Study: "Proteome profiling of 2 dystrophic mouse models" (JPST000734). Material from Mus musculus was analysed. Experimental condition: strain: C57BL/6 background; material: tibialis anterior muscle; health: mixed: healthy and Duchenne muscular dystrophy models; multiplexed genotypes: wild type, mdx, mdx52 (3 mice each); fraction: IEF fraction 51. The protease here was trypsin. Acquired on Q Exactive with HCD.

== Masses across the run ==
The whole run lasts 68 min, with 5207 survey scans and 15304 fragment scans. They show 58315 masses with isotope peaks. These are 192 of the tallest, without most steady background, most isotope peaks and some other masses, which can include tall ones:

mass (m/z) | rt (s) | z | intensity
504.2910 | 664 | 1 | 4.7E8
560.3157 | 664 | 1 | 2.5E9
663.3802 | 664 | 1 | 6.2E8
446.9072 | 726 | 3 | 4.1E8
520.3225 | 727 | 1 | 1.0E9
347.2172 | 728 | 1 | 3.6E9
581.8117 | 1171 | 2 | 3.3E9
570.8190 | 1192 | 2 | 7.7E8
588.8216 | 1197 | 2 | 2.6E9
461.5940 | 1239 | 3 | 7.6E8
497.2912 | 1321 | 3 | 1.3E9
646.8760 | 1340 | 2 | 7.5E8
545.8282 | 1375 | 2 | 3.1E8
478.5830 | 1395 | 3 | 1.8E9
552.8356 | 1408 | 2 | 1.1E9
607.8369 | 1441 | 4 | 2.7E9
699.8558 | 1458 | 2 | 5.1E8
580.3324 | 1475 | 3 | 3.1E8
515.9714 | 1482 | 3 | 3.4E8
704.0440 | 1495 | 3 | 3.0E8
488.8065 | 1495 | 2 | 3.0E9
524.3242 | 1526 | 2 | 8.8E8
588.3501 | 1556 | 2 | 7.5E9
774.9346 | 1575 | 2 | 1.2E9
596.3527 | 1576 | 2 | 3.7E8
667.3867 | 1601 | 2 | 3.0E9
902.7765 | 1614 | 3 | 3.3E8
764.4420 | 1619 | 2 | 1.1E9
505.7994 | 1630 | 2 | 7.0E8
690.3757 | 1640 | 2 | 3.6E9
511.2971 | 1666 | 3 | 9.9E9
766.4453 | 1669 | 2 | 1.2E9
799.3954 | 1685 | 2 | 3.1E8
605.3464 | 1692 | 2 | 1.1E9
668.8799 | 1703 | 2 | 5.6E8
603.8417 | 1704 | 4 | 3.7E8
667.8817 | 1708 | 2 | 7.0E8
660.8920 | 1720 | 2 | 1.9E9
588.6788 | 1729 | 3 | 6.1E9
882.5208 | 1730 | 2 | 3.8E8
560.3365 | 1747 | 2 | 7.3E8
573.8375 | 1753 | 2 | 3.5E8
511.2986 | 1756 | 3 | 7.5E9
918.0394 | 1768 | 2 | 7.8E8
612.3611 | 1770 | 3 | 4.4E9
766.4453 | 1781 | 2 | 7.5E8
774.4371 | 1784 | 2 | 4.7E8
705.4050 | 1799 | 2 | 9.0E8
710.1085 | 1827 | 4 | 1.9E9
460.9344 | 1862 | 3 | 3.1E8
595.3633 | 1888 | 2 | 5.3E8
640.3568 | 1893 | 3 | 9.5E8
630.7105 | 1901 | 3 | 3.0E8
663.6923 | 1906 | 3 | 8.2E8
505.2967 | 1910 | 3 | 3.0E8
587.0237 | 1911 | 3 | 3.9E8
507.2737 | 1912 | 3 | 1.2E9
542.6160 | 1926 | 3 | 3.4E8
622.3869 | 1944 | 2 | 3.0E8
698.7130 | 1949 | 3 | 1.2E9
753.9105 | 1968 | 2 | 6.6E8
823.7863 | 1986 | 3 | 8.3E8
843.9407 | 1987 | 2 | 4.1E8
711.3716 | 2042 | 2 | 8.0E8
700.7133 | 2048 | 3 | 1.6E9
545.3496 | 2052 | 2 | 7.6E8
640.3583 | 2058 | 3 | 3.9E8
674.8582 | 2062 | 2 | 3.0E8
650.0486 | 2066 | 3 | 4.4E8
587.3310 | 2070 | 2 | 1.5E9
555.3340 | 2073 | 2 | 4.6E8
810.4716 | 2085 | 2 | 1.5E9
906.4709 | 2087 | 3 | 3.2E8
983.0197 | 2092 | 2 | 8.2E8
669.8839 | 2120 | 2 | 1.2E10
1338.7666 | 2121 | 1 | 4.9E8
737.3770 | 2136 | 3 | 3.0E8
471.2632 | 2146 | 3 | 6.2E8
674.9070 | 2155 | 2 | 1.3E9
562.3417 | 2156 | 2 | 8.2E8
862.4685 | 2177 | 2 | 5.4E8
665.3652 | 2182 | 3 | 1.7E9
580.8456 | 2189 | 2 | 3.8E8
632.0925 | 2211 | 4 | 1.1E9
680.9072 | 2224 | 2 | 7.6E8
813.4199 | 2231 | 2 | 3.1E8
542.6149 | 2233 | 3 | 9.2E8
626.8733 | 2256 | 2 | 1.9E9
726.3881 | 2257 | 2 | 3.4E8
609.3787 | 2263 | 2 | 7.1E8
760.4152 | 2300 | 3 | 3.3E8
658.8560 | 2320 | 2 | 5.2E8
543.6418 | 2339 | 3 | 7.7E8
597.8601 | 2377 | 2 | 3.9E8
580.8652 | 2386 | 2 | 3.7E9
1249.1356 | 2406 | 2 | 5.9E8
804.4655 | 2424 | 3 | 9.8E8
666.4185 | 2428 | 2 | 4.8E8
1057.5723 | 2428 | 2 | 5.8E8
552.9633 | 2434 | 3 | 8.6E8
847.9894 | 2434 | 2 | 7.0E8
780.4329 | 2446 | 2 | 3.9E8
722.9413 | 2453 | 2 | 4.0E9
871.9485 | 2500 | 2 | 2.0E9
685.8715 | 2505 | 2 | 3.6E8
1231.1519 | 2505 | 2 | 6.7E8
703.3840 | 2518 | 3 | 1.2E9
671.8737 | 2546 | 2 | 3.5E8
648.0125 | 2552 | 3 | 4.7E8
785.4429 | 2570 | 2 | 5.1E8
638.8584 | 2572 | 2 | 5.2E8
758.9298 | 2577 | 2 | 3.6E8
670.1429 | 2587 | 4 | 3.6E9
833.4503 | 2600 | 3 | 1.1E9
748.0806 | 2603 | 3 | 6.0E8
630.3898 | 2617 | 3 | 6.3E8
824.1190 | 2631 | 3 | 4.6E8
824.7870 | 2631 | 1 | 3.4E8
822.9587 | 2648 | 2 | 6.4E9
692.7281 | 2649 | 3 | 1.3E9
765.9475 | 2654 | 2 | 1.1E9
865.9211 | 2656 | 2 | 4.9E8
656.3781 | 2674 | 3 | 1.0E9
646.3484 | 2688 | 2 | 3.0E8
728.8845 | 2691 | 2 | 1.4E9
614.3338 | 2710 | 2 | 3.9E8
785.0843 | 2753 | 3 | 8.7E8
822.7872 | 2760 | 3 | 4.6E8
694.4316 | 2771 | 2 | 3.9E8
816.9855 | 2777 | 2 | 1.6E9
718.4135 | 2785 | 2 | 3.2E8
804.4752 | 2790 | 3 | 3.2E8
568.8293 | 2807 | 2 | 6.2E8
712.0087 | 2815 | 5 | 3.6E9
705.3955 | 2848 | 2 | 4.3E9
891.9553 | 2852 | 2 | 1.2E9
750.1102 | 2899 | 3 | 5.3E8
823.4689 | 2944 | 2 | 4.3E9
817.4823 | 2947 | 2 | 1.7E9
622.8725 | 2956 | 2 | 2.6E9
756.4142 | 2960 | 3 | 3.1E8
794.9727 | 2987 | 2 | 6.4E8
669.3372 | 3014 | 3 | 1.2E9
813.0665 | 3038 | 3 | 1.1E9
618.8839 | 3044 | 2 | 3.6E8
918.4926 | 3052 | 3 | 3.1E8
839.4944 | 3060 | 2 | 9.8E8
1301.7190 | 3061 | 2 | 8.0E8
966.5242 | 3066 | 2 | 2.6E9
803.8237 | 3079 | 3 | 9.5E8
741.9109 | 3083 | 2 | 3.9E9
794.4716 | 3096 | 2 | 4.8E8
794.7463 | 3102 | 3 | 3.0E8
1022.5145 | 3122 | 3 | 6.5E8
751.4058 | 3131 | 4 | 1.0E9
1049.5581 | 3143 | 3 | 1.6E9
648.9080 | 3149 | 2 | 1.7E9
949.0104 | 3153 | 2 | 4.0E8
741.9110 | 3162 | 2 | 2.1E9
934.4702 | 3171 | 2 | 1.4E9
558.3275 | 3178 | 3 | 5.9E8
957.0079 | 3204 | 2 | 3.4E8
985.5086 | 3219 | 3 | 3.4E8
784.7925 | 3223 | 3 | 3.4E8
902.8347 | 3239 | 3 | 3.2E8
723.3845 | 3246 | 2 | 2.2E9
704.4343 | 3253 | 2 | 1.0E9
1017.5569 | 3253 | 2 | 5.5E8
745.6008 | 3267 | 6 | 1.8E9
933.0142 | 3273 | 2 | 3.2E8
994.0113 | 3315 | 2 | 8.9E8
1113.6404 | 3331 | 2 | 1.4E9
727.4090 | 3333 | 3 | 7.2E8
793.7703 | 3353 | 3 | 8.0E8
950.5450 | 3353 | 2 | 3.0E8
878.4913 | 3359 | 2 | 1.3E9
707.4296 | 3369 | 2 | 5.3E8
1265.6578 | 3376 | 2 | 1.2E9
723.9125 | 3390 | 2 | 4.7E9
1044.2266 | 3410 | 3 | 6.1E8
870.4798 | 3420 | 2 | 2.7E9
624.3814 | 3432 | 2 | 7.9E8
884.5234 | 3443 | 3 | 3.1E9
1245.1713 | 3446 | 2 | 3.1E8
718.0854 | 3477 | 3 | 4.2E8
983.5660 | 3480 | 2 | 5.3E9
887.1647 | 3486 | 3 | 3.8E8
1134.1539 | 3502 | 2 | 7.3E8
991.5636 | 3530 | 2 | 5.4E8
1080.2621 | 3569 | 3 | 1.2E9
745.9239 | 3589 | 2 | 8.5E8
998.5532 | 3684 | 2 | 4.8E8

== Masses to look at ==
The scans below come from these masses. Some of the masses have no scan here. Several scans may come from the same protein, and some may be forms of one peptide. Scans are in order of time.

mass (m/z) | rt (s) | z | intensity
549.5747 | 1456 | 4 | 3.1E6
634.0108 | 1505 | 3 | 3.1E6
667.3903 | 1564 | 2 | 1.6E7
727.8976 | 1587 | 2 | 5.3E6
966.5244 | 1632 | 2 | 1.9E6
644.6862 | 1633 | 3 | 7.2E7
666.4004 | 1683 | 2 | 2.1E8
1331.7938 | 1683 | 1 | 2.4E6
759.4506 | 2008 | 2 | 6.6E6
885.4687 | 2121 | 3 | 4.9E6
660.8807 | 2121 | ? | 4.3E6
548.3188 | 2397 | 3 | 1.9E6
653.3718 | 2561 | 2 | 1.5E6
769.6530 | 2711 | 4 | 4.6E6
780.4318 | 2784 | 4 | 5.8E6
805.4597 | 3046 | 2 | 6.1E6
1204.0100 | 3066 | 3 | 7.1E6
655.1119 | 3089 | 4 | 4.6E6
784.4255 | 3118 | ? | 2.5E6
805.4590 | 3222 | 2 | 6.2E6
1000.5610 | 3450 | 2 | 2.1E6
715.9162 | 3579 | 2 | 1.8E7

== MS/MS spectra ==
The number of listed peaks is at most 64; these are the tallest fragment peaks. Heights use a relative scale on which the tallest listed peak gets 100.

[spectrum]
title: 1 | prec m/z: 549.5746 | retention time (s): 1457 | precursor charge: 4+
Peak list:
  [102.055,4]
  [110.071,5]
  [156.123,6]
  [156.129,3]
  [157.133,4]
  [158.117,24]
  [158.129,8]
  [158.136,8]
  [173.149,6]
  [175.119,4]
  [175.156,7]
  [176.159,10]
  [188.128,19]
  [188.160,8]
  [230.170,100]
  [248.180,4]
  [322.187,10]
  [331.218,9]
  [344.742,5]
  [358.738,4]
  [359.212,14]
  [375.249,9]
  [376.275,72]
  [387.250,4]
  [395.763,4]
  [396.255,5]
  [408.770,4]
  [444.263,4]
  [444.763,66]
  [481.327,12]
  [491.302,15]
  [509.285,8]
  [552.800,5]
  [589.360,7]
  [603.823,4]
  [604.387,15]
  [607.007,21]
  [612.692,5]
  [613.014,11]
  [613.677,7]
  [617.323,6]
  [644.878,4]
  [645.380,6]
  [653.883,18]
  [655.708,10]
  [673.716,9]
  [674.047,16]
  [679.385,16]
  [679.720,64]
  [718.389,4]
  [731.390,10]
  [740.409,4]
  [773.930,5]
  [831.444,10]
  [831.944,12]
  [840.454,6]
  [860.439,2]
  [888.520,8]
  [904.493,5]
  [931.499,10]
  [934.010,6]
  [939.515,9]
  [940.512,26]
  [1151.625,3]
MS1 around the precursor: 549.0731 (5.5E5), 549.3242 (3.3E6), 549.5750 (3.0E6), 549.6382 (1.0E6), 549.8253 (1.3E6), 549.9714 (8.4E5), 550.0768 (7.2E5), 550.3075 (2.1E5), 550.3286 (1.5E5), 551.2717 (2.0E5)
Fragment annotation: immonium E (102.055) | cleaved tag (230.170) | a(1) (331.218) | b(2)^2 (358.738) | b(1) (359.212) | y(1) (376.275) | b(3)^2 (387.250) | b(4)^2 (444.763) | y(4)^2 (481.327) | y(2) (491.302) | b(5)^2 (509.285) | b(6)^2 (552.800) | y(6)^2 (589.360) | y(3) (604.387) | b(10)^3 (607.007) | y(10)^3 (612.692) | b(7)^2 (617.323) | y(7)-H2O^2 (644.878) | y(7)-H2O^2+i (645.380) | y(7)^2 (653.883) | y(9)-NH3^2 (731.390) | b(4) (888.520)
Putative peptide: [TMT6plex]-EK[TMT6plex]GDESEK[TMT6plex]LDK[TMT6plex] isolated at M+1
Match confidence: 99%
From: Arf-GAP with coiled-coil, ANK repeat and PH domain-containing protein 2 (Acap2, Q6ZQK5)

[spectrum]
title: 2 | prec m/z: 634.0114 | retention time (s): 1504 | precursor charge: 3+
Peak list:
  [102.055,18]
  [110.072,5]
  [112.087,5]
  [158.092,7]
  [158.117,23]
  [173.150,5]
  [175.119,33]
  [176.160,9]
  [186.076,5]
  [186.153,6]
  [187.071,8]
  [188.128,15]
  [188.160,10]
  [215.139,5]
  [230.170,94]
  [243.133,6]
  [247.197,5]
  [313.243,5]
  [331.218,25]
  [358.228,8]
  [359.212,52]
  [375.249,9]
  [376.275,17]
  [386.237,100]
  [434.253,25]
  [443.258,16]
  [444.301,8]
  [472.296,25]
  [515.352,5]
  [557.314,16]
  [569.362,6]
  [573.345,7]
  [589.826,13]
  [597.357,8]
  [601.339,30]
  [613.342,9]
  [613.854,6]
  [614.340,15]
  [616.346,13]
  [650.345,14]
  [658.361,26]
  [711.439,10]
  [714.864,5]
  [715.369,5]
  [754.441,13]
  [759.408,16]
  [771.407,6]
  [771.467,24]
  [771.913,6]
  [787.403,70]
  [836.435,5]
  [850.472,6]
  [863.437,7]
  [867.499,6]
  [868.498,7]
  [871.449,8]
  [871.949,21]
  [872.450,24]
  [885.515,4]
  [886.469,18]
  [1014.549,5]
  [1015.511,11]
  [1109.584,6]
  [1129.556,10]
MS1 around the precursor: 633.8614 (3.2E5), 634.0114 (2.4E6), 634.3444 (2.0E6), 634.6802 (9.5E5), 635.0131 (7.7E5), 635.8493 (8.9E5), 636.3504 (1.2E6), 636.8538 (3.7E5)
Fragment annotation: immonium E (102.055) | immonium R-NH3 (112.087) | y(1)-NH3 (158.092) | y(1) (175.119) | internal-EG (187.071) | internal-LE-CO (215.139) | cleaved tag (230.170) | internal-LE (243.133) | a(1) (331.218) | b(1) (359.212) | y(4)^2 (386.237) | y(5)-H2O^2 (434.253) | y(5)^2 (443.258) | a(2) (444.301) | b(2) (472.296) | y(2)-NH3 (515.352) | y(7)^2 (557.314) | a(3) (573.345) | internal-E[Dehydrated]QK[TMT6plex] (597.357) | b(3) (601.339) | y(9)^2 (650.345) | b(4) (658.361) | y(10)^2 (714.864) | y(10)^2+i (715.369) | y(4)-NH3 (754.441) | a(5) (759.408) | y(11)^2 (771.407) | y(4) (771.467) | y(11)^2+i (771.913) | b(5) (787.403) | y(5)-H2O (867.499) | y(5)-H2O+i (868.498) | y(5) (885.515) | b(6) (886.469) | y(6) (1014.549) | b(7) (1015.511) | b(8) (1129.556)
Putative peptide: [TMT6plex]-ELEGEVENE[Dehydrated]QK[TMT6plex]R
Match confidence: 90%
From: Myosin-1 (Myh1, Q5SX40) (or a close relative)

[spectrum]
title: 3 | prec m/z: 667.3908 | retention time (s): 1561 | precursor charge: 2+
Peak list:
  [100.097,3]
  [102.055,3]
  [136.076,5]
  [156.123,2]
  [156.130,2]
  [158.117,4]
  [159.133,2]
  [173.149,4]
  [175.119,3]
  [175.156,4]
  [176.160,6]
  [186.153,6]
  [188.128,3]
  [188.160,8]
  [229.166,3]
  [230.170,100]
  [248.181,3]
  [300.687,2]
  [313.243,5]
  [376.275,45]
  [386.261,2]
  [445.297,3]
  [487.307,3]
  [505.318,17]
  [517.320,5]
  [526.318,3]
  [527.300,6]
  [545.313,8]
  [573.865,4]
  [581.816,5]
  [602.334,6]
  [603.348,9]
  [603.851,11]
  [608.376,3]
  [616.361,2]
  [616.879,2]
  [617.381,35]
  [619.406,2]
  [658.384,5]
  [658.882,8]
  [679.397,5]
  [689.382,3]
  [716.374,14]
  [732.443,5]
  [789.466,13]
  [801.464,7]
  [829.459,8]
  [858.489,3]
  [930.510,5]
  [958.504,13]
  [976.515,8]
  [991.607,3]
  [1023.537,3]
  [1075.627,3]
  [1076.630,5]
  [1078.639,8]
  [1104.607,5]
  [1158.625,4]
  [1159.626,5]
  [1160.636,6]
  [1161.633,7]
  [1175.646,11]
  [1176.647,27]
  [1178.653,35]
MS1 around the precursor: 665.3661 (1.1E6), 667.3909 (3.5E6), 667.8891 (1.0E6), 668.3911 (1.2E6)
Fragment annotation: immonium E (102.055) | cleaved tag (230.170) | y(1) (376.275) | y(2)-H2O (487.307) | y(2) (505.318) | a(2) (517.320) | b(2)-H2O (527.300) | b(2) (545.313) | b(3) (602.334) | p-H2O^2 (658.384) | p-NH3^2 (658.882) | b(4) (716.374) | y(4) (732.443) | y(5) (789.466) | a(5) (801.464) | b(5) (829.459) | a(6) (930.510) | b(6) (958.504)
Putative peptide: [TMT6plex]-SK[Succinyl]GNLEK[TMT6plex]
Match confidence: 90%
From: Myosin-1 (Myh1, Q5SX40)

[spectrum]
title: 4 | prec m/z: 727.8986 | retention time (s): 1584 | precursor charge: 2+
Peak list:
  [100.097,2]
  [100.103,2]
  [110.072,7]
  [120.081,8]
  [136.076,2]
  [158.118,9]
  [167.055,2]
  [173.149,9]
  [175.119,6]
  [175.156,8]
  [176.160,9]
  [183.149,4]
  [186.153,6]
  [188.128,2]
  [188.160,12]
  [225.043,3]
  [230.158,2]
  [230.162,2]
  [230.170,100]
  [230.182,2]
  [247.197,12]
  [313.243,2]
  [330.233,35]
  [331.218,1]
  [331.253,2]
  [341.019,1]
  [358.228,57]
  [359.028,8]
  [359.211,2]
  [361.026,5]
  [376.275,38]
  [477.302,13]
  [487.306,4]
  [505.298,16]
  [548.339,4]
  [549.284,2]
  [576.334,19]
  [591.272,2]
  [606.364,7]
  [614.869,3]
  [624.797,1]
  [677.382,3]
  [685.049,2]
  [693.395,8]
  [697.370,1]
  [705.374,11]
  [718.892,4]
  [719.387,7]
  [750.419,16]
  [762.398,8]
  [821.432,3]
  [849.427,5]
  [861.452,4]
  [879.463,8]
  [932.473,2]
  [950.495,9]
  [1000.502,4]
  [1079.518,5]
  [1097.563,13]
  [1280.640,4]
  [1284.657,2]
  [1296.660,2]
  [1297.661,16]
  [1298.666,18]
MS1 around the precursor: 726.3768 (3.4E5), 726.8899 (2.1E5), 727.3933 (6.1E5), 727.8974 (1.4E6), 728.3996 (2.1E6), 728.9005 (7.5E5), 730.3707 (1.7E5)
Fragment annotation: immonium F (120.081) | cleaved tag (230.170) | a(1) (330.233) | b(1) (358.228) | y(1) (376.275) | a(2) (477.302) | y(2)-H2O (487.306) | b(2) (505.298) | a(3) (548.339) | y(8)^2 (549.284) | b(3) (576.334) | y(3) (606.364) | a(4) (677.382) | y(4) (693.395) | b(4) (705.374) | p-H2O^2 (718.892) | p-NH3^2 (719.387) | y(5) (750.419) | b(5) (762.398) | a(6) (821.432) | b(6) (849.427) | y(6)-H2O (861.452) | y(6) (879.463) | b(7)-H2O (932.473) | b(8) (1079.518) | y(8) (1097.563)
Putative peptide: [TMT6plex]-QFAEGSTEK[TMT6plex]
Match confidence: 99%
From: Protein unc-45 homolog B (Unc45b, Q8CGY6)

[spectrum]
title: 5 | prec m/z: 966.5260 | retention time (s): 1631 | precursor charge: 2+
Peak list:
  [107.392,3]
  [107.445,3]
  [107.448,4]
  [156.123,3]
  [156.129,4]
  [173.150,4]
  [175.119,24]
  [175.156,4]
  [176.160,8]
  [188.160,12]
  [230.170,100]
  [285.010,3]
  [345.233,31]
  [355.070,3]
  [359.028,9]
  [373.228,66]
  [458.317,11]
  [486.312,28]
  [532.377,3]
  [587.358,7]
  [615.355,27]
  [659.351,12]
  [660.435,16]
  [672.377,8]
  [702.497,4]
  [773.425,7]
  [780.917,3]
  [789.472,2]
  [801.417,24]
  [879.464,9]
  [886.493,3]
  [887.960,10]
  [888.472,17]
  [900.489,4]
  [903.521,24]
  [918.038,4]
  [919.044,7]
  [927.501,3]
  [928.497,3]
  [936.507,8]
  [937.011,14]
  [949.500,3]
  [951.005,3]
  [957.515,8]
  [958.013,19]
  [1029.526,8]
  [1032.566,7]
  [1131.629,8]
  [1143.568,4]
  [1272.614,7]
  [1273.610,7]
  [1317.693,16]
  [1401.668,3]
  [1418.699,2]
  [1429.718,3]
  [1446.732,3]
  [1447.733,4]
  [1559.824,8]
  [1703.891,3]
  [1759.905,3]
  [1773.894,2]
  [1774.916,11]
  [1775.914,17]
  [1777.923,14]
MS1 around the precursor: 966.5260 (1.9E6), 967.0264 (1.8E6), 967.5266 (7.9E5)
Fragment annotation: y(1) (175.119) | cleaved tag (230.170) | a(1) (345.233) | b(1) (373.228) | a(2) (458.317) | b(2) (486.312) | y(2) (532.377) | a(3) (587.358) | b(3) (615.355) | y(9)^2 (659.351) | y(3) (660.435) | b(4) (672.377) | a(5) (773.425) | y(4) (789.472) | b(5) (801.417) | b(11)^2 (879.464) | y(5)-NH3 (886.493) | b(6) (900.489) | y(5) (903.521) | p-H2O^2 (957.515) | p-NH3^2 (958.013) | b(7) (1029.526) | y(6) (1032.566) | y(7) (1131.629) | b(8) (1143.568) | b(9) (1272.614) | b(9)+i (1273.610) | y(9) (1317.693) | y(10)-NH3 (1429.718) | y(10) (1446.732) | y(10)+i (1447.733) | y(11) (1559.824)
Putative peptide: [TMT6plex]-E[Methyl]LEGEVENEQK[TMT6plex]R
Match confidence: 90%
From: Myosin-1 (Myh1, Q5SX40) (or a close relative)

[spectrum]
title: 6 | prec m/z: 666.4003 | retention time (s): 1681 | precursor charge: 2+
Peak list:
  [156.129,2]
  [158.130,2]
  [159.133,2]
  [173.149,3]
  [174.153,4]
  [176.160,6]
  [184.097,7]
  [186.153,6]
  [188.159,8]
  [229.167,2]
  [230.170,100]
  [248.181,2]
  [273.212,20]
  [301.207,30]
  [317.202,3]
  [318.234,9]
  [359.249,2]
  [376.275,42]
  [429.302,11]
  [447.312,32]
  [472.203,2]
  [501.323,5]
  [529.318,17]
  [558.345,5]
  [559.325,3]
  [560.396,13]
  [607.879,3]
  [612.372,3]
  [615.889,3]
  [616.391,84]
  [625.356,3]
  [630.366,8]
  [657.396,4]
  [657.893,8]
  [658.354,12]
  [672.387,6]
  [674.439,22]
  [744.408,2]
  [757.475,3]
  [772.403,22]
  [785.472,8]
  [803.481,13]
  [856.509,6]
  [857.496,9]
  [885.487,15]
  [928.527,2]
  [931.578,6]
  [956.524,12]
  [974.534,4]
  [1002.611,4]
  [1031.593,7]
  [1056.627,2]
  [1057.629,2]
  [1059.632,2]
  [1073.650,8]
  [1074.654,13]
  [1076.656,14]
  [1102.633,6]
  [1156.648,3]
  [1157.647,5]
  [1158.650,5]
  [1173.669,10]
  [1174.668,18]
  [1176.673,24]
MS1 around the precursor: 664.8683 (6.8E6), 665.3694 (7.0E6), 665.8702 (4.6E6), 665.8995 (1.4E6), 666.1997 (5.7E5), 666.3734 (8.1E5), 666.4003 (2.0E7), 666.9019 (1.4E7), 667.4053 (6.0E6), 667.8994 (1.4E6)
Fragment annotation: cleaved tag (230.170) | a(1) (273.212) | b(1) (301.207) | y(1)-NH3 (359.249) | y(1) (376.275) | y(2)-H2O (429.302) | y(2) (447.312) | internal-K[Succinyl]EN (472.203) | a(2) (501.323) | b(2) (529.318) | y(3) (560.396) | a(3) (630.366) | p-H2O^2 (657.396) | b(3) (658.354) | y(4) (674.439) | a(4) (744.408) | b(4) (772.403) | y(5)-H2O (785.472) | y(5) (803.481) | a(5) (857.496) | b(5) (885.487) | a(6) (928.527) | b(6) (956.524) | y(6) (1031.593)
Putative peptide: [TMT6plex]-AK[Succinyl]ENLAK[TMT6plex]
Match confidence: 90%
From: Myosin-1 (Myh1, Q5SX40)

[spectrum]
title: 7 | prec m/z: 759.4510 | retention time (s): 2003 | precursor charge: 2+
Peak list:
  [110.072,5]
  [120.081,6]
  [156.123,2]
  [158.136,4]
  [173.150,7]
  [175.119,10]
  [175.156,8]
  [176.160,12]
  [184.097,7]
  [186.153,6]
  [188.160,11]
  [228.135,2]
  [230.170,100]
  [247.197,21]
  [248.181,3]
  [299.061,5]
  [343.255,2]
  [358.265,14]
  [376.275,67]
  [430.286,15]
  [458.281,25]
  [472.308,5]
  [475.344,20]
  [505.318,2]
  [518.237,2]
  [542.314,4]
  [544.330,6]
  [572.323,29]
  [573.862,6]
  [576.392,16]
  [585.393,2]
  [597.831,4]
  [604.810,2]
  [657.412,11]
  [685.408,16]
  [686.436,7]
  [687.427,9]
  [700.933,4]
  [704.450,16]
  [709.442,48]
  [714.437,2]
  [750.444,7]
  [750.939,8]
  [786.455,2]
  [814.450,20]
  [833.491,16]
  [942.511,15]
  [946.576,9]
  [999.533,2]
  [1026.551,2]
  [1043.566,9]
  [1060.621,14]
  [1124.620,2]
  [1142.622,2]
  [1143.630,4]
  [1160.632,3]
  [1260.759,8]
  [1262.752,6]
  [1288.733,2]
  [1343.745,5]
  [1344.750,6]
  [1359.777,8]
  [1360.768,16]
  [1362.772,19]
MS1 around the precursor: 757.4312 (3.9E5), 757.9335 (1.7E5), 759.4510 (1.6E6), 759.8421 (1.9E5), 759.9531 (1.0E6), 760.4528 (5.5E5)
Fragment annotation: internal-NL (228.135) | cleaved tag (230.170) | y(1)-H2O (358.265) | y(1) (376.275) | a(1) (430.286) | b(1) (458.281) | y(2) (475.344) | a(2) (544.330) | b(2) (572.323) | y(3) (576.392) | a(3) (657.412) | b(3) (685.408) | y(4)-H2O (686.436) | y(4)-NH3 (687.427) | y(4) (704.450) | p-H2O^2 (750.444) | p-NH3^2 (750.939) | a(4) (786.455) | b(4) (814.450) | y(5) (833.491) | b(5) (942.511) | y(6) (946.576) | b(6) (1043.566) | y(7) (1060.621) | b(7)-H2O (1124.620) | b(7) (1142.622)
Putative peptide: [TMT6plex]-K[Succinyl]NLEQTVK[TMT6plex]
Match confidence: 90%
From: Myosin-1 (Myh1, Q5SX40) (or a close relative)

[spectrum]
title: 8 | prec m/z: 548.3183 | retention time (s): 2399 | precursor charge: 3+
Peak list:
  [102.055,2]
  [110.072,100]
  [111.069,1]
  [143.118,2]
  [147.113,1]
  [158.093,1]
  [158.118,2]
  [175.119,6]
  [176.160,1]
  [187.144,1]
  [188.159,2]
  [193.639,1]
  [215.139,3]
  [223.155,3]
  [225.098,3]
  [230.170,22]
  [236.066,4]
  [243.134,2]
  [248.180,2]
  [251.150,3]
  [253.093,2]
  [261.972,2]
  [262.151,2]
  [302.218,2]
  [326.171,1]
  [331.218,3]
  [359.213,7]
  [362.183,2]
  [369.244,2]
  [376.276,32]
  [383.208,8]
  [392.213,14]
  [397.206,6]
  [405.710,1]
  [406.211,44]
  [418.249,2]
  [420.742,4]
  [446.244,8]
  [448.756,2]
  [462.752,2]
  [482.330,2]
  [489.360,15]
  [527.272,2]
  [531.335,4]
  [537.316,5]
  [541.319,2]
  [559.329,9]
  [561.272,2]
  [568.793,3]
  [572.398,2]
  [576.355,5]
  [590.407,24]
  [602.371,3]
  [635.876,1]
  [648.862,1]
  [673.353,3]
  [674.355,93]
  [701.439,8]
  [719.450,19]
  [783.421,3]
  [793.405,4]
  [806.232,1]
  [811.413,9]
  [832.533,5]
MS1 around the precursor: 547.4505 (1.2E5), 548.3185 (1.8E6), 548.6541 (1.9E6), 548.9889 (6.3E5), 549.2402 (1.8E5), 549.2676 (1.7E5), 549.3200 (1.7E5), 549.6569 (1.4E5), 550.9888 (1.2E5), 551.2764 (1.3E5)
Fragment annotation: immonium E (102.055) | immonium H (110.072) | internal-TL-CO (187.144) | internal-TL (215.139) | internal-HL-CO (223.155) | internal-DH-CO (225.098) | cleaved tag (230.170) | internal-LE (243.134) | internal-HL (251.150) | internal-DH (253.093) | a(1) (331.218) | b(1) (359.213) | y(1) (376.276) | b(5)-H2O^2 (397.206) | b(5)^2 (406.211) | a(2) (418.249) | b(2) (446.244) | b(6)^2 (462.752) | y(2) (489.360) | b(7)^2 (527.272) | a(3) (531.335) | b(3)-H2O (541.319) | b(3) (559.329) | b(8)-H2O^2 (568.793) | y(3)-H2O (572.398) | y(3) (590.407) | b(4) (674.355) | y(4)-H2O (701.439) | y(4) (719.450) | a(5) (783.421) | b(5)-H2O (793.405) | b(5) (811.413) | y(5) (832.533)
Putative peptide: [TMT6plex]-ESLDHLETLK[TMT6plex]
Match confidence: 99%
From: Myosin-1 (Myh1, Q5SX40)

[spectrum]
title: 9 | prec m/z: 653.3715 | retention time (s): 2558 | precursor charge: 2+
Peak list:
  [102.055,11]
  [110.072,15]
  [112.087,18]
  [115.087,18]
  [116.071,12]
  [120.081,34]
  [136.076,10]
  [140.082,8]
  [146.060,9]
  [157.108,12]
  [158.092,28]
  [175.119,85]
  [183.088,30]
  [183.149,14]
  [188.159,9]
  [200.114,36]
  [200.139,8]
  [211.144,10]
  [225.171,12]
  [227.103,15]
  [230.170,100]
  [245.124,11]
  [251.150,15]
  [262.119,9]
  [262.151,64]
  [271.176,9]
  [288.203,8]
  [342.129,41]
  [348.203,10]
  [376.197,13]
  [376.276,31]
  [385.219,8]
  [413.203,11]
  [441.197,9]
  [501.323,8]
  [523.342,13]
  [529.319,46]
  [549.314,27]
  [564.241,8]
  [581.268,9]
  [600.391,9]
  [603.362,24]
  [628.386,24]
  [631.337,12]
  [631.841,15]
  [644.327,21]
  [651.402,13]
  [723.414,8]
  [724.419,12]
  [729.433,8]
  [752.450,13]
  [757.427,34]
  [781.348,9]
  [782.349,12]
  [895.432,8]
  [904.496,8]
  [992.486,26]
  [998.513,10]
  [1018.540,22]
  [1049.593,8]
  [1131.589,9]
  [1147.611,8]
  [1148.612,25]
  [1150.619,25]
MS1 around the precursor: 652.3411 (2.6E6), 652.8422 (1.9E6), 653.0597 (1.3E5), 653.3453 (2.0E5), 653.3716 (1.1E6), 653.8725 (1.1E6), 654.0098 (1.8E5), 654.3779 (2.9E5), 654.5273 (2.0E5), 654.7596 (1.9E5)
Fragment annotation: immonium E (102.055) | immonium R-NH3 (112.087) | immonium F (120.081) | y(1)-H2O (157.108) | y(1)-NH3 (158.092) | y(1) (175.119) | cleaved tag (230.170) | y(2)-NH3 (271.176) | y(2) (288.203) | y(3)-NH3 (385.219) | a(2) (501.323) | b(2) (529.319) | y(4) (549.314) | a(3) (600.391) | b(3) (628.386) | a(4) (729.433) | b(4) (757.427) | b(5) (904.496) | b(6) (1018.540)
Putative peptide: [TMT6plex]-AK[Succinyl]VEFNIR
Match confidence: 90%
From: SERPINE1 mRNA-binding protein 1 (Serbp1, Q9CY58)

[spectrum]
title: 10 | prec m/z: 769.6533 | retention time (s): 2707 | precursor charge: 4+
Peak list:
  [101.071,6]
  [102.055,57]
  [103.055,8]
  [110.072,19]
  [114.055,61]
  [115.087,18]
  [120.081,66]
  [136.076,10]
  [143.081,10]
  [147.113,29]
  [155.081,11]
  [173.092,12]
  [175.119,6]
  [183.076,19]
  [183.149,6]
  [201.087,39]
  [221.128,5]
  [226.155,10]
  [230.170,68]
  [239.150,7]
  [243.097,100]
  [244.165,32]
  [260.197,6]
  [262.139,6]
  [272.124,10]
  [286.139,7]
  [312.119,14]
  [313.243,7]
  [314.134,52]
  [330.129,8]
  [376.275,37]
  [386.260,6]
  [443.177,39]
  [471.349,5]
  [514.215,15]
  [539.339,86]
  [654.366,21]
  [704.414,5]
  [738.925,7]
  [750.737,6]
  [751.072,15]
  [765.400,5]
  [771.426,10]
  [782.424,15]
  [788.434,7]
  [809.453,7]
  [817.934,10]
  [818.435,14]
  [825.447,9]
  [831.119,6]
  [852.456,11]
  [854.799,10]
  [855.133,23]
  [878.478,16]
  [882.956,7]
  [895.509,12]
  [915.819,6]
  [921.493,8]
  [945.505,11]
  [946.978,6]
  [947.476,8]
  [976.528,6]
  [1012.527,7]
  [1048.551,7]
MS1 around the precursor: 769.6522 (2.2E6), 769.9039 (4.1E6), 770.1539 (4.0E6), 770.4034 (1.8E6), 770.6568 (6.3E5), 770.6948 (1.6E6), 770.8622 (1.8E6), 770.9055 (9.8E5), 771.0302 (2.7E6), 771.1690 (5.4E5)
Fragment annotation: immonium Q (101.071) | immonium E (102.055) | immonium H (110.072) | b(1) (114.055) | internal-AA-CO (115.087) | immonium F (120.081) | immonium Y (136.076) | internal-AA (143.081) | internal-EA-CO (173.092) | internal-EA-H2O (183.076) | internal-EA (201.087) | cleaved tag (230.170) | b(2) (243.097) | internal-AEA (272.124) | a(3) (286.139) | internal-EAE-H2O (312.119) | b(3) (314.134) | internal-EAE (330.129) | y(1) (376.275) | b(4) (443.177) | internal-LK[TMT6plex] (471.349) | b(5) (514.215) | y(2) (539.339) | y(3) (654.366) | y(14)^3 (750.737) | y(14)^3+i (751.072) | b(18)^3 (765.400) | y(4) (782.424) | y(15)^3 (788.434) | y(11)^2 (817.934) | y(11)^2+i (818.435) | y(16)^3 (831.119) | y(17)^3 (854.799) | y(17)^3+i (855.133) | y(18)^3 (878.478) | y(5) (895.509) | y(19)^3 (921.493) | y(13)^2 (946.978) | y(13)^2+i (947.476)
Putative peptide: [Acetyl]-AEAEAAQLK[TMT6plex]EEGNRHFQLQDYK[TMT6plex]
Match confidence: 99%
From: Protein unc-45 homolog B (Unc45b, Q8CGY6)

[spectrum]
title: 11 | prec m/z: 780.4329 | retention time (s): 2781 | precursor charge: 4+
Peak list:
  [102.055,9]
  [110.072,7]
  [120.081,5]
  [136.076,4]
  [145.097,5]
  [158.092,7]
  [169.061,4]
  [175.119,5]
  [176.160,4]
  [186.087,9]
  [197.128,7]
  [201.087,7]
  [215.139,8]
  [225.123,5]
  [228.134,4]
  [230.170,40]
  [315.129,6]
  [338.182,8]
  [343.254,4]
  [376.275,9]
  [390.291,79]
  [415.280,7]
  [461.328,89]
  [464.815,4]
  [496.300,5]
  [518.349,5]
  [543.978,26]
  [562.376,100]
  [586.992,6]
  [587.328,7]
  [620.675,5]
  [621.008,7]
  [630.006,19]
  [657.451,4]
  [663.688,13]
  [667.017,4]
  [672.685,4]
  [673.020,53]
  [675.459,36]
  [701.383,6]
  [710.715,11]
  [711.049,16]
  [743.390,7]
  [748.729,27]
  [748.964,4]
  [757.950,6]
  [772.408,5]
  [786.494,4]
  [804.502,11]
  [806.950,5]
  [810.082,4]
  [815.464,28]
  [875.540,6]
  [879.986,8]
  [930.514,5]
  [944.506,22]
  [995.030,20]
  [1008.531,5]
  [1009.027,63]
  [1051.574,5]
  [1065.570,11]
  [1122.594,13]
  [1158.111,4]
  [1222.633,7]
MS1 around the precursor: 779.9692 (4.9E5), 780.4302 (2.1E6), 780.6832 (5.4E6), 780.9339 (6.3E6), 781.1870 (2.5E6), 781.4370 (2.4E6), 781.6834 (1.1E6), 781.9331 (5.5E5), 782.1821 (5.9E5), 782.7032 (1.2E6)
Fragment annotation: no assignments
Putative peptide: no confident match

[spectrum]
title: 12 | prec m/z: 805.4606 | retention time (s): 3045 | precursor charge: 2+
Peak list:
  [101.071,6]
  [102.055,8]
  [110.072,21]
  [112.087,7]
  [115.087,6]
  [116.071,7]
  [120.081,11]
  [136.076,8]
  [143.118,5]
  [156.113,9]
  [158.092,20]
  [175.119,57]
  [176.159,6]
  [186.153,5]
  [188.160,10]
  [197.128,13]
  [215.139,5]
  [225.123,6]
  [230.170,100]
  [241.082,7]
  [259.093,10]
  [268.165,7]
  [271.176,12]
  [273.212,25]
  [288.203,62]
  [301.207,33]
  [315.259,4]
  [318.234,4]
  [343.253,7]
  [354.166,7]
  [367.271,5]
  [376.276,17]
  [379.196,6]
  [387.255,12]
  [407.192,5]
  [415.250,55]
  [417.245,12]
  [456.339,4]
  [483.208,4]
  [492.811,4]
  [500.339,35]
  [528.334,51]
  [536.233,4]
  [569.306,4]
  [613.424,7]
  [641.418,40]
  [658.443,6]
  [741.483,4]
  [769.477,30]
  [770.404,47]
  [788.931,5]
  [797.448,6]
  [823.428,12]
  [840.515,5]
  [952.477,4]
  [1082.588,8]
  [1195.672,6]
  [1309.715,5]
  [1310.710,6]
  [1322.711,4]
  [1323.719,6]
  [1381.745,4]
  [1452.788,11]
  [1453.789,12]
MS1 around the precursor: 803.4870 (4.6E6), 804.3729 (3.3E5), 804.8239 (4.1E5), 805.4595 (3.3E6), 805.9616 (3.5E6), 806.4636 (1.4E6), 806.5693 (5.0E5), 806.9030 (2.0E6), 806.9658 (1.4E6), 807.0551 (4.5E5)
Fragment annotation: immonium Q (101.071) | immonium E (102.055) | immonium R-NH3 (112.087) | y(1)-NH3 (158.092) | y(1) (175.119) | internal-E[Dehydrated]I-CO (197.128) | internal-E[Dehydrated]I (225.123) | cleaved tag (230.170) | internal-EE-H2O (241.082) | internal-EE (259.093) | y(2)-NH3 (271.176) | a(1) (273.212) | y(2) (288.203) | b(1) (301.207) | internal-E[Dehydrated]IE (354.166) | a(2) (387.255) | b(2) (415.250) | y(3) (417.245) | internal-E[Dehydrated]IEE (483.208) | a(3) (500.339) | b(3) (528.334) | a(4) (613.424) | b(4) (641.418) | a(5) (741.483) | b(5) (769.477) | y(6) (770.404) | y(7)-H2O (823.428) | b(6) (840.515) | y(8)-NH3 (952.477) | y(9) (1082.588) | y(10) (1195.672) | y(11) (1309.715) | y(11)+i (1310.710) | b(10) (1322.711) | b(10)+i (1323.719)
Putative peptide: [TMT6plex]-ANLLQAE[Dehydrated]IEELR
Match confidence: 45%
Alternative assignments: [TMT6plex]-ANLLQAEIE[Dehydrated]ELR, 45%
Localization is not certain.
From: Myosin-1 (Myh1, Q5SX40) (or a close relative)

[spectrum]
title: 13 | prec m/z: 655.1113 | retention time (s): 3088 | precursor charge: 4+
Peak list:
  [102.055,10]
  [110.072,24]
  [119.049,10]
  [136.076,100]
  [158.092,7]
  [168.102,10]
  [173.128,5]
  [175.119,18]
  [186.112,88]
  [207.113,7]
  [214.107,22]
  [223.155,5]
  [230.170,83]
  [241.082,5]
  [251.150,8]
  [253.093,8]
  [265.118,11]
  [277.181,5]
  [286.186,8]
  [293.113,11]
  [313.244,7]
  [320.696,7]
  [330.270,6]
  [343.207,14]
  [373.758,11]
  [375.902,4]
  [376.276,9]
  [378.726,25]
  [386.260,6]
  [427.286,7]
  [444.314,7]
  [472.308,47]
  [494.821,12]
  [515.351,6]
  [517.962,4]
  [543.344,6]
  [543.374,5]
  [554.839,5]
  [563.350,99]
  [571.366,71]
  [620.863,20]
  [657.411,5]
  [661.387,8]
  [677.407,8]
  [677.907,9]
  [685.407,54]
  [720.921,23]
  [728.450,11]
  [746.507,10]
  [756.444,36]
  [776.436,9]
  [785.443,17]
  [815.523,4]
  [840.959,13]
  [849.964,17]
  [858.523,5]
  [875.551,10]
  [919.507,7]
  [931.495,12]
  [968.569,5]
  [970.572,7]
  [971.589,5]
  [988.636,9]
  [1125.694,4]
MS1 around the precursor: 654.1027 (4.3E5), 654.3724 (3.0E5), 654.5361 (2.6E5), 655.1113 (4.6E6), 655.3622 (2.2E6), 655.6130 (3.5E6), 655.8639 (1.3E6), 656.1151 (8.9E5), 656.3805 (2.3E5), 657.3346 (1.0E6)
Fragment annotation: immonium E (102.055) | immonium H (110.072) | immonium Y (136.076) | y(1)-NH3 (158.092) | y(1) (175.119) | internal-HL-CO (223.155) | cleaved tag (230.170) | internal-HL (251.150) | internal-DH (253.093) | internal-YE-CO (265.118) | b(2)-H2O^2 (277.181) | b(2)^2 (286.186) | internal-YE (293.113) | b(3)^2 (343.207) | y(4)^2 (373.758) | y(7)^3 (375.902) | b(4)^2 (378.726) | y(6)^2 (494.821) | y(2)-NH3 (515.351) | a(2) (543.374) | y(7)-NH3^2 (554.839) | y(7)^2 (563.350) | b(2) (571.366) | y(8)^2 (620.863) | a(3) (657.411) | y(9)^2 (677.407) | y(9)^2+i (677.907) | b(3) (685.407) | y(10)^2 (720.921) | a(4) (728.450) | y(4) (746.507) | b(4) (756.444) | y(11)-H2O^2 (776.436) | y(11)^2 (785.443) | y(12)-H2O^2 (840.959) | y(12)^2 (849.964) | y(5)-NH3 (858.523) | y(5) (875.551) | b(5) (919.507) | y(13)^2 (931.495) | y(6) (988.636) | y(7) (1125.694)
Putative peptide: [TMT6plex]-IK[Succinyl]NAYEESLDHLETLK[TMT6plex]R
Match confidence: 90%
From: Myosin-1 (Myh1, Q5SX40)

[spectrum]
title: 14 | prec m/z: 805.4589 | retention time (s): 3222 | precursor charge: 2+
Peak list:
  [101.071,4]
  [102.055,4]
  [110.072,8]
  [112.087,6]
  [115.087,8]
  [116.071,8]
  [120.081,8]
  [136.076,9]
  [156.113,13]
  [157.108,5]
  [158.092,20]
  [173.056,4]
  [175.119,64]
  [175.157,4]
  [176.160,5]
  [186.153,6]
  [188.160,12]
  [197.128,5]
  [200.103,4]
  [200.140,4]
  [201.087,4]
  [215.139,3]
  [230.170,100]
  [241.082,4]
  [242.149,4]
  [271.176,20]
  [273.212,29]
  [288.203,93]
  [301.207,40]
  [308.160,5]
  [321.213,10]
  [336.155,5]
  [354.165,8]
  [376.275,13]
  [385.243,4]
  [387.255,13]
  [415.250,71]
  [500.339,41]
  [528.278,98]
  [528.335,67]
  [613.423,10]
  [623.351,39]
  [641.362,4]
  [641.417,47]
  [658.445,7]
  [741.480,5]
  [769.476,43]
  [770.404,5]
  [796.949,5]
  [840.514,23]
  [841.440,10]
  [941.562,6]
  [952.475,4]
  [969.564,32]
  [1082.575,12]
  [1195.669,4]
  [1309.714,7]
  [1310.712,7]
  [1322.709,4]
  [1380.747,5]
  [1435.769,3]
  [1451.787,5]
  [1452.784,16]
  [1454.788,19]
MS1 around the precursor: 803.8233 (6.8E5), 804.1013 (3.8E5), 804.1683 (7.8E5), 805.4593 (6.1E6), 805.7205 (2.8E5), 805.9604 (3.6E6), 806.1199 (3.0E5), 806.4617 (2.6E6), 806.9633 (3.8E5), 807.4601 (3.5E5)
Fragment annotation: immonium Q (101.071) | immonium E (102.055) | immonium R-NH3 (112.087) | y(1)-H2O (157.108) | y(1)-NH3 (158.092) | y(1) (175.119) | internal-QA (200.103) | internal-AE (201.087) | cleaved tag (230.170) | internal-EE[Dehydrated] (241.082) | internal-LQ (242.149) | y(2)-NH3 (271.176) | a(1) (273.212) | y(2) (288.203) | b(1) (301.207) | internal-IEE[Dehydrated]-H2O (336.155) | internal-IEE[Dehydrated] (354.165) | a(2) (387.255) | b(2) (415.250) | a(3) (500.339) | y(4) (528.278) | b(3) (528.335) | a(4) (613.423) | y(5)-H2O (623.351) | y(5) (641.362) | b(4) (641.417) | a(5) (741.480) | b(5) (769.476) | y(6) (770.404) | p-NH3^2 (796.949) | b(6) (840.514) | y(7) (841.440) | a(7) (941.562) | y(8)-NH3 (952.475) | b(7) (969.564) | y(9) (1082.575) | y(10) (1195.669) | y(11) (1309.714) | y(11)+i (1310.712) | b(10) (1322.709)
Putative peptide: [TMT6plex]-ANLLQAEIEE[Dehydrated]LR
Match confidence: 45%
Alternative assignments: [TMT6plex]-ANLLQAEIE[Dehydrated]ELR, 45%
Localization is not certain.
From: Myosin-1 (Myh1, Q5SX40) (or a close relative)

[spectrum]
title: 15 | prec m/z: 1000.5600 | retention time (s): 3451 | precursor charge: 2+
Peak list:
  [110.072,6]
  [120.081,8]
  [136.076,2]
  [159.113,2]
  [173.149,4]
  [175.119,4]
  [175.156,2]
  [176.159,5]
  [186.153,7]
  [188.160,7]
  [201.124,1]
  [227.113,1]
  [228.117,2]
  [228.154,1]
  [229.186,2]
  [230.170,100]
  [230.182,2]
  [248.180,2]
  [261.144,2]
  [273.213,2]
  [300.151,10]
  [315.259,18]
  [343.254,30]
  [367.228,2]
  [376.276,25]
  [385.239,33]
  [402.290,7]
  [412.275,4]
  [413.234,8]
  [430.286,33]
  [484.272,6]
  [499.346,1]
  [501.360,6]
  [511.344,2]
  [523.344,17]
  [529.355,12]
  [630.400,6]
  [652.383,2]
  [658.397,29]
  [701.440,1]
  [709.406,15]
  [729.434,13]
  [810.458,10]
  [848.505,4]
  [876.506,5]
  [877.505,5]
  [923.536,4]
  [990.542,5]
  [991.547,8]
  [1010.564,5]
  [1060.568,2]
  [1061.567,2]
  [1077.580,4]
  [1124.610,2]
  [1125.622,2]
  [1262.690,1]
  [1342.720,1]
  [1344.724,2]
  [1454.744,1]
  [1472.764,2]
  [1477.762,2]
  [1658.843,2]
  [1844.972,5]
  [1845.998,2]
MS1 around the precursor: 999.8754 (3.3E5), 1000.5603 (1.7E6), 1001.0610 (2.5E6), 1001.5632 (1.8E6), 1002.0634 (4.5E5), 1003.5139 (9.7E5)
Fragment annotation: immonium F (120.081) | internal-SL (201.124) | cleaved tag (230.170) | a(1) (315.259) | b(1) (343.254) | y(1) (376.276) | a(2) (402.290) | b(2)-H2O (412.275) | b(2) (430.286) | a(3) (501.360) | b(3)-H2O (511.344) | y(2) (523.344) | b(3) (529.355) | a(4) (630.400) | y(3) (652.383) | b(4) (658.397) | a(5) (701.440) | y(4) (709.406) | b(5) (729.434) | y(5) (810.458) | a(6) (848.505) | b(6) (876.506) | b(6)+i (877.505) | y(6) (923.536) | b(7) (990.542) | p-H2O^2 (991.547) | y(7) (1010.564) | b(8) (1077.580) | y(8) (1124.610) | y(8)+i (1125.622) | y(10) (1342.720) | y(11)-NH3 (1454.744) | b(12) (1477.762)
Putative peptide: [TMT6plex]-LSVEAFNSLTGEFK[TMT6plex]
Match confidence: 75%

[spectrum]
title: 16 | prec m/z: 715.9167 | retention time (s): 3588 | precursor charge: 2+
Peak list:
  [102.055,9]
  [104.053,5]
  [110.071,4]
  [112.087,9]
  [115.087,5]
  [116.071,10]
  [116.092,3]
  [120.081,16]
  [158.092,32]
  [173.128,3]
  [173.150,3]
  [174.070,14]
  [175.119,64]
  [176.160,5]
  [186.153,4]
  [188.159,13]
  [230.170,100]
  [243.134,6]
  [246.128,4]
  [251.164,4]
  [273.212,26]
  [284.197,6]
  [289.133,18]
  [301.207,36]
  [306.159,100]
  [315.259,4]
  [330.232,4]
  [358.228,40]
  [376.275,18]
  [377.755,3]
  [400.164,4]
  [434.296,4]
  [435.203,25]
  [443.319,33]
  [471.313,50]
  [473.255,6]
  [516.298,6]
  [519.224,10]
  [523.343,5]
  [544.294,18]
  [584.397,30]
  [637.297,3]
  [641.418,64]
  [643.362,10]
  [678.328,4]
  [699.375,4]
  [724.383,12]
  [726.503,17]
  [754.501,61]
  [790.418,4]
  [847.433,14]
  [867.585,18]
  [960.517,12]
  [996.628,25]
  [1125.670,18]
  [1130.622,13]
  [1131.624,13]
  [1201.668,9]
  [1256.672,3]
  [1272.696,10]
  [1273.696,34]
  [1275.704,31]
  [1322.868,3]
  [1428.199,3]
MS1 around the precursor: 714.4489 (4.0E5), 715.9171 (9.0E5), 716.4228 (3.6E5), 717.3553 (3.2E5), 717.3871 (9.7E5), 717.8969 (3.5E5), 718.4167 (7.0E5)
Fragment annotation: immonium E (102.055) | immonium M (104.053) | immonium R-NH3 (112.087) | y(1)-NH3 (158.092) | y(1) (175.119) | cleaved tag (230.170) | internal-LE (243.134) | a(1) (273.212) | internal-GLL (284.197) | y(2)-NH3 (289.133) | b(1) (301.207) | y(2) (306.159) | a(2) (330.232) | b(2) (358.228) | y(3) (435.203) | a(3) (443.319) | b(3) (471.313) | b(4) (584.397) | b(5) (641.418) | a(6) (726.503) | b(6) (754.501) | y(6) (790.418) | y(7) (847.433) | b(7) (867.585) | y(8) (960.517) | b(8) (996.628) | b(9) (1125.670) | y(10) (1130.622) | y(10)+i (1131.624)
Putative peptide: [TMT6plex]-AGLLGLLEEMR
Match confidence: 99%
From: Myosin-1 (Myh1, Q5SX40) (or a close relative)

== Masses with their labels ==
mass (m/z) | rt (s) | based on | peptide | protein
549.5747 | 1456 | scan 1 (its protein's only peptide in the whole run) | [TMT6plex]-EK[TMT6plex]GDESEK[TMT6plex]LDK[TMT6plex] isolated at M+1 | Acap2 (rests on one peptide)
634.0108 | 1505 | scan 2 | [TMT6plex]-ELEGEVENE[Dehydrated]QK[TMT6plex]R | Myh1 (or a close relative)
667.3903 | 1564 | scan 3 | [TMT6plex]-SK[Succinyl]GNLEK[TMT6plex] | Myh1
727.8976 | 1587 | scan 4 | [TMT6plex]-QFAEGSTEK[TMT6plex] | Unc45b
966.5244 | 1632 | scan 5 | [TMT6plex]-E[Methyl]LEGEVENEQK[TMT6plex]R | Myh1 (or a close relative)
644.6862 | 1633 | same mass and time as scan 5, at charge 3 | [TMT6plex]-E[Methyl]LEGEVENEQK[TMT6plex]R | Myh1 (or a close relative)
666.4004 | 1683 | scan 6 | [TMT6plex]-AK[Succinyl]ENLAK[TMT6plex] | Myh1
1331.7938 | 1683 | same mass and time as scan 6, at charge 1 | [TMT6plex]-AK[Succinyl]ENLAK[TMT6plex] | Myh1
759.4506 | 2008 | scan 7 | [TMT6plex]-K[Succinyl]NLEQTVK[TMT6plex] | Myh1 (or a close relative)
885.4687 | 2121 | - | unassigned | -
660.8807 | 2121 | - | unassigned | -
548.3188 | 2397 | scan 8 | [TMT6plex]-ESLDHLETLK[TMT6plex] | Myh1
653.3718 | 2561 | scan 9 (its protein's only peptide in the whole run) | [TMT6plex]-AK[Succinyl]VEFNIR | Serbp1 (rests on one peptide)
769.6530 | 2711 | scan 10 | [Acetyl]-AEAEAAQLK[TMT6plex]EEGNRHFQLQDYK[TMT6plex] | Unc45b
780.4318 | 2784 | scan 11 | unassigned | -
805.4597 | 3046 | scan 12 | [TMT6plex]-ANLLQAE[Dehydrated]IEELR (site uncertain) | Myh1 (or a close relative)
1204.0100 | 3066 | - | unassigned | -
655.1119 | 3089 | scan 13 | [TMT6plex]-IK[Succinyl]NAYEESLDHLETLK[TMT6plex]R | Myh1
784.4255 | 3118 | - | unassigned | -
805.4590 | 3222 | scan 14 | [TMT6plex]-ANLLQAEIEE[Dehydrated]LR (site uncertain) | Myh1 (or a close relative)
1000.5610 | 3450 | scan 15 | [TMT6plex]-LSVEAFNSLTGEFK[TMT6plex] (uncertain) | -
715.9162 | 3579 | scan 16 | [TMT6plex]-AGLLGLLEEMR | Myh1 (or a close relative)

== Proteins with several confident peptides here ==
- Scans 2, 3, 5, 6, 7, 8, 12, 13, 14 and 16: 8 peptides of Myosin-1 (Myh1, Q5SX40). These scans cover residues 774-784, 866-872, 1248-1254, 1491-1507, 1685-1696, 1791-1798 and 1828-1839 of its 1942 residues. 4 of the peptides could also come from a close relative.
- Scans 4 and 10: 2 peptides of Protein unc-45 homolog B (Unc45b, Q8CGY6). These scans cover residues 2-23 and 501-509 of its 931 residues.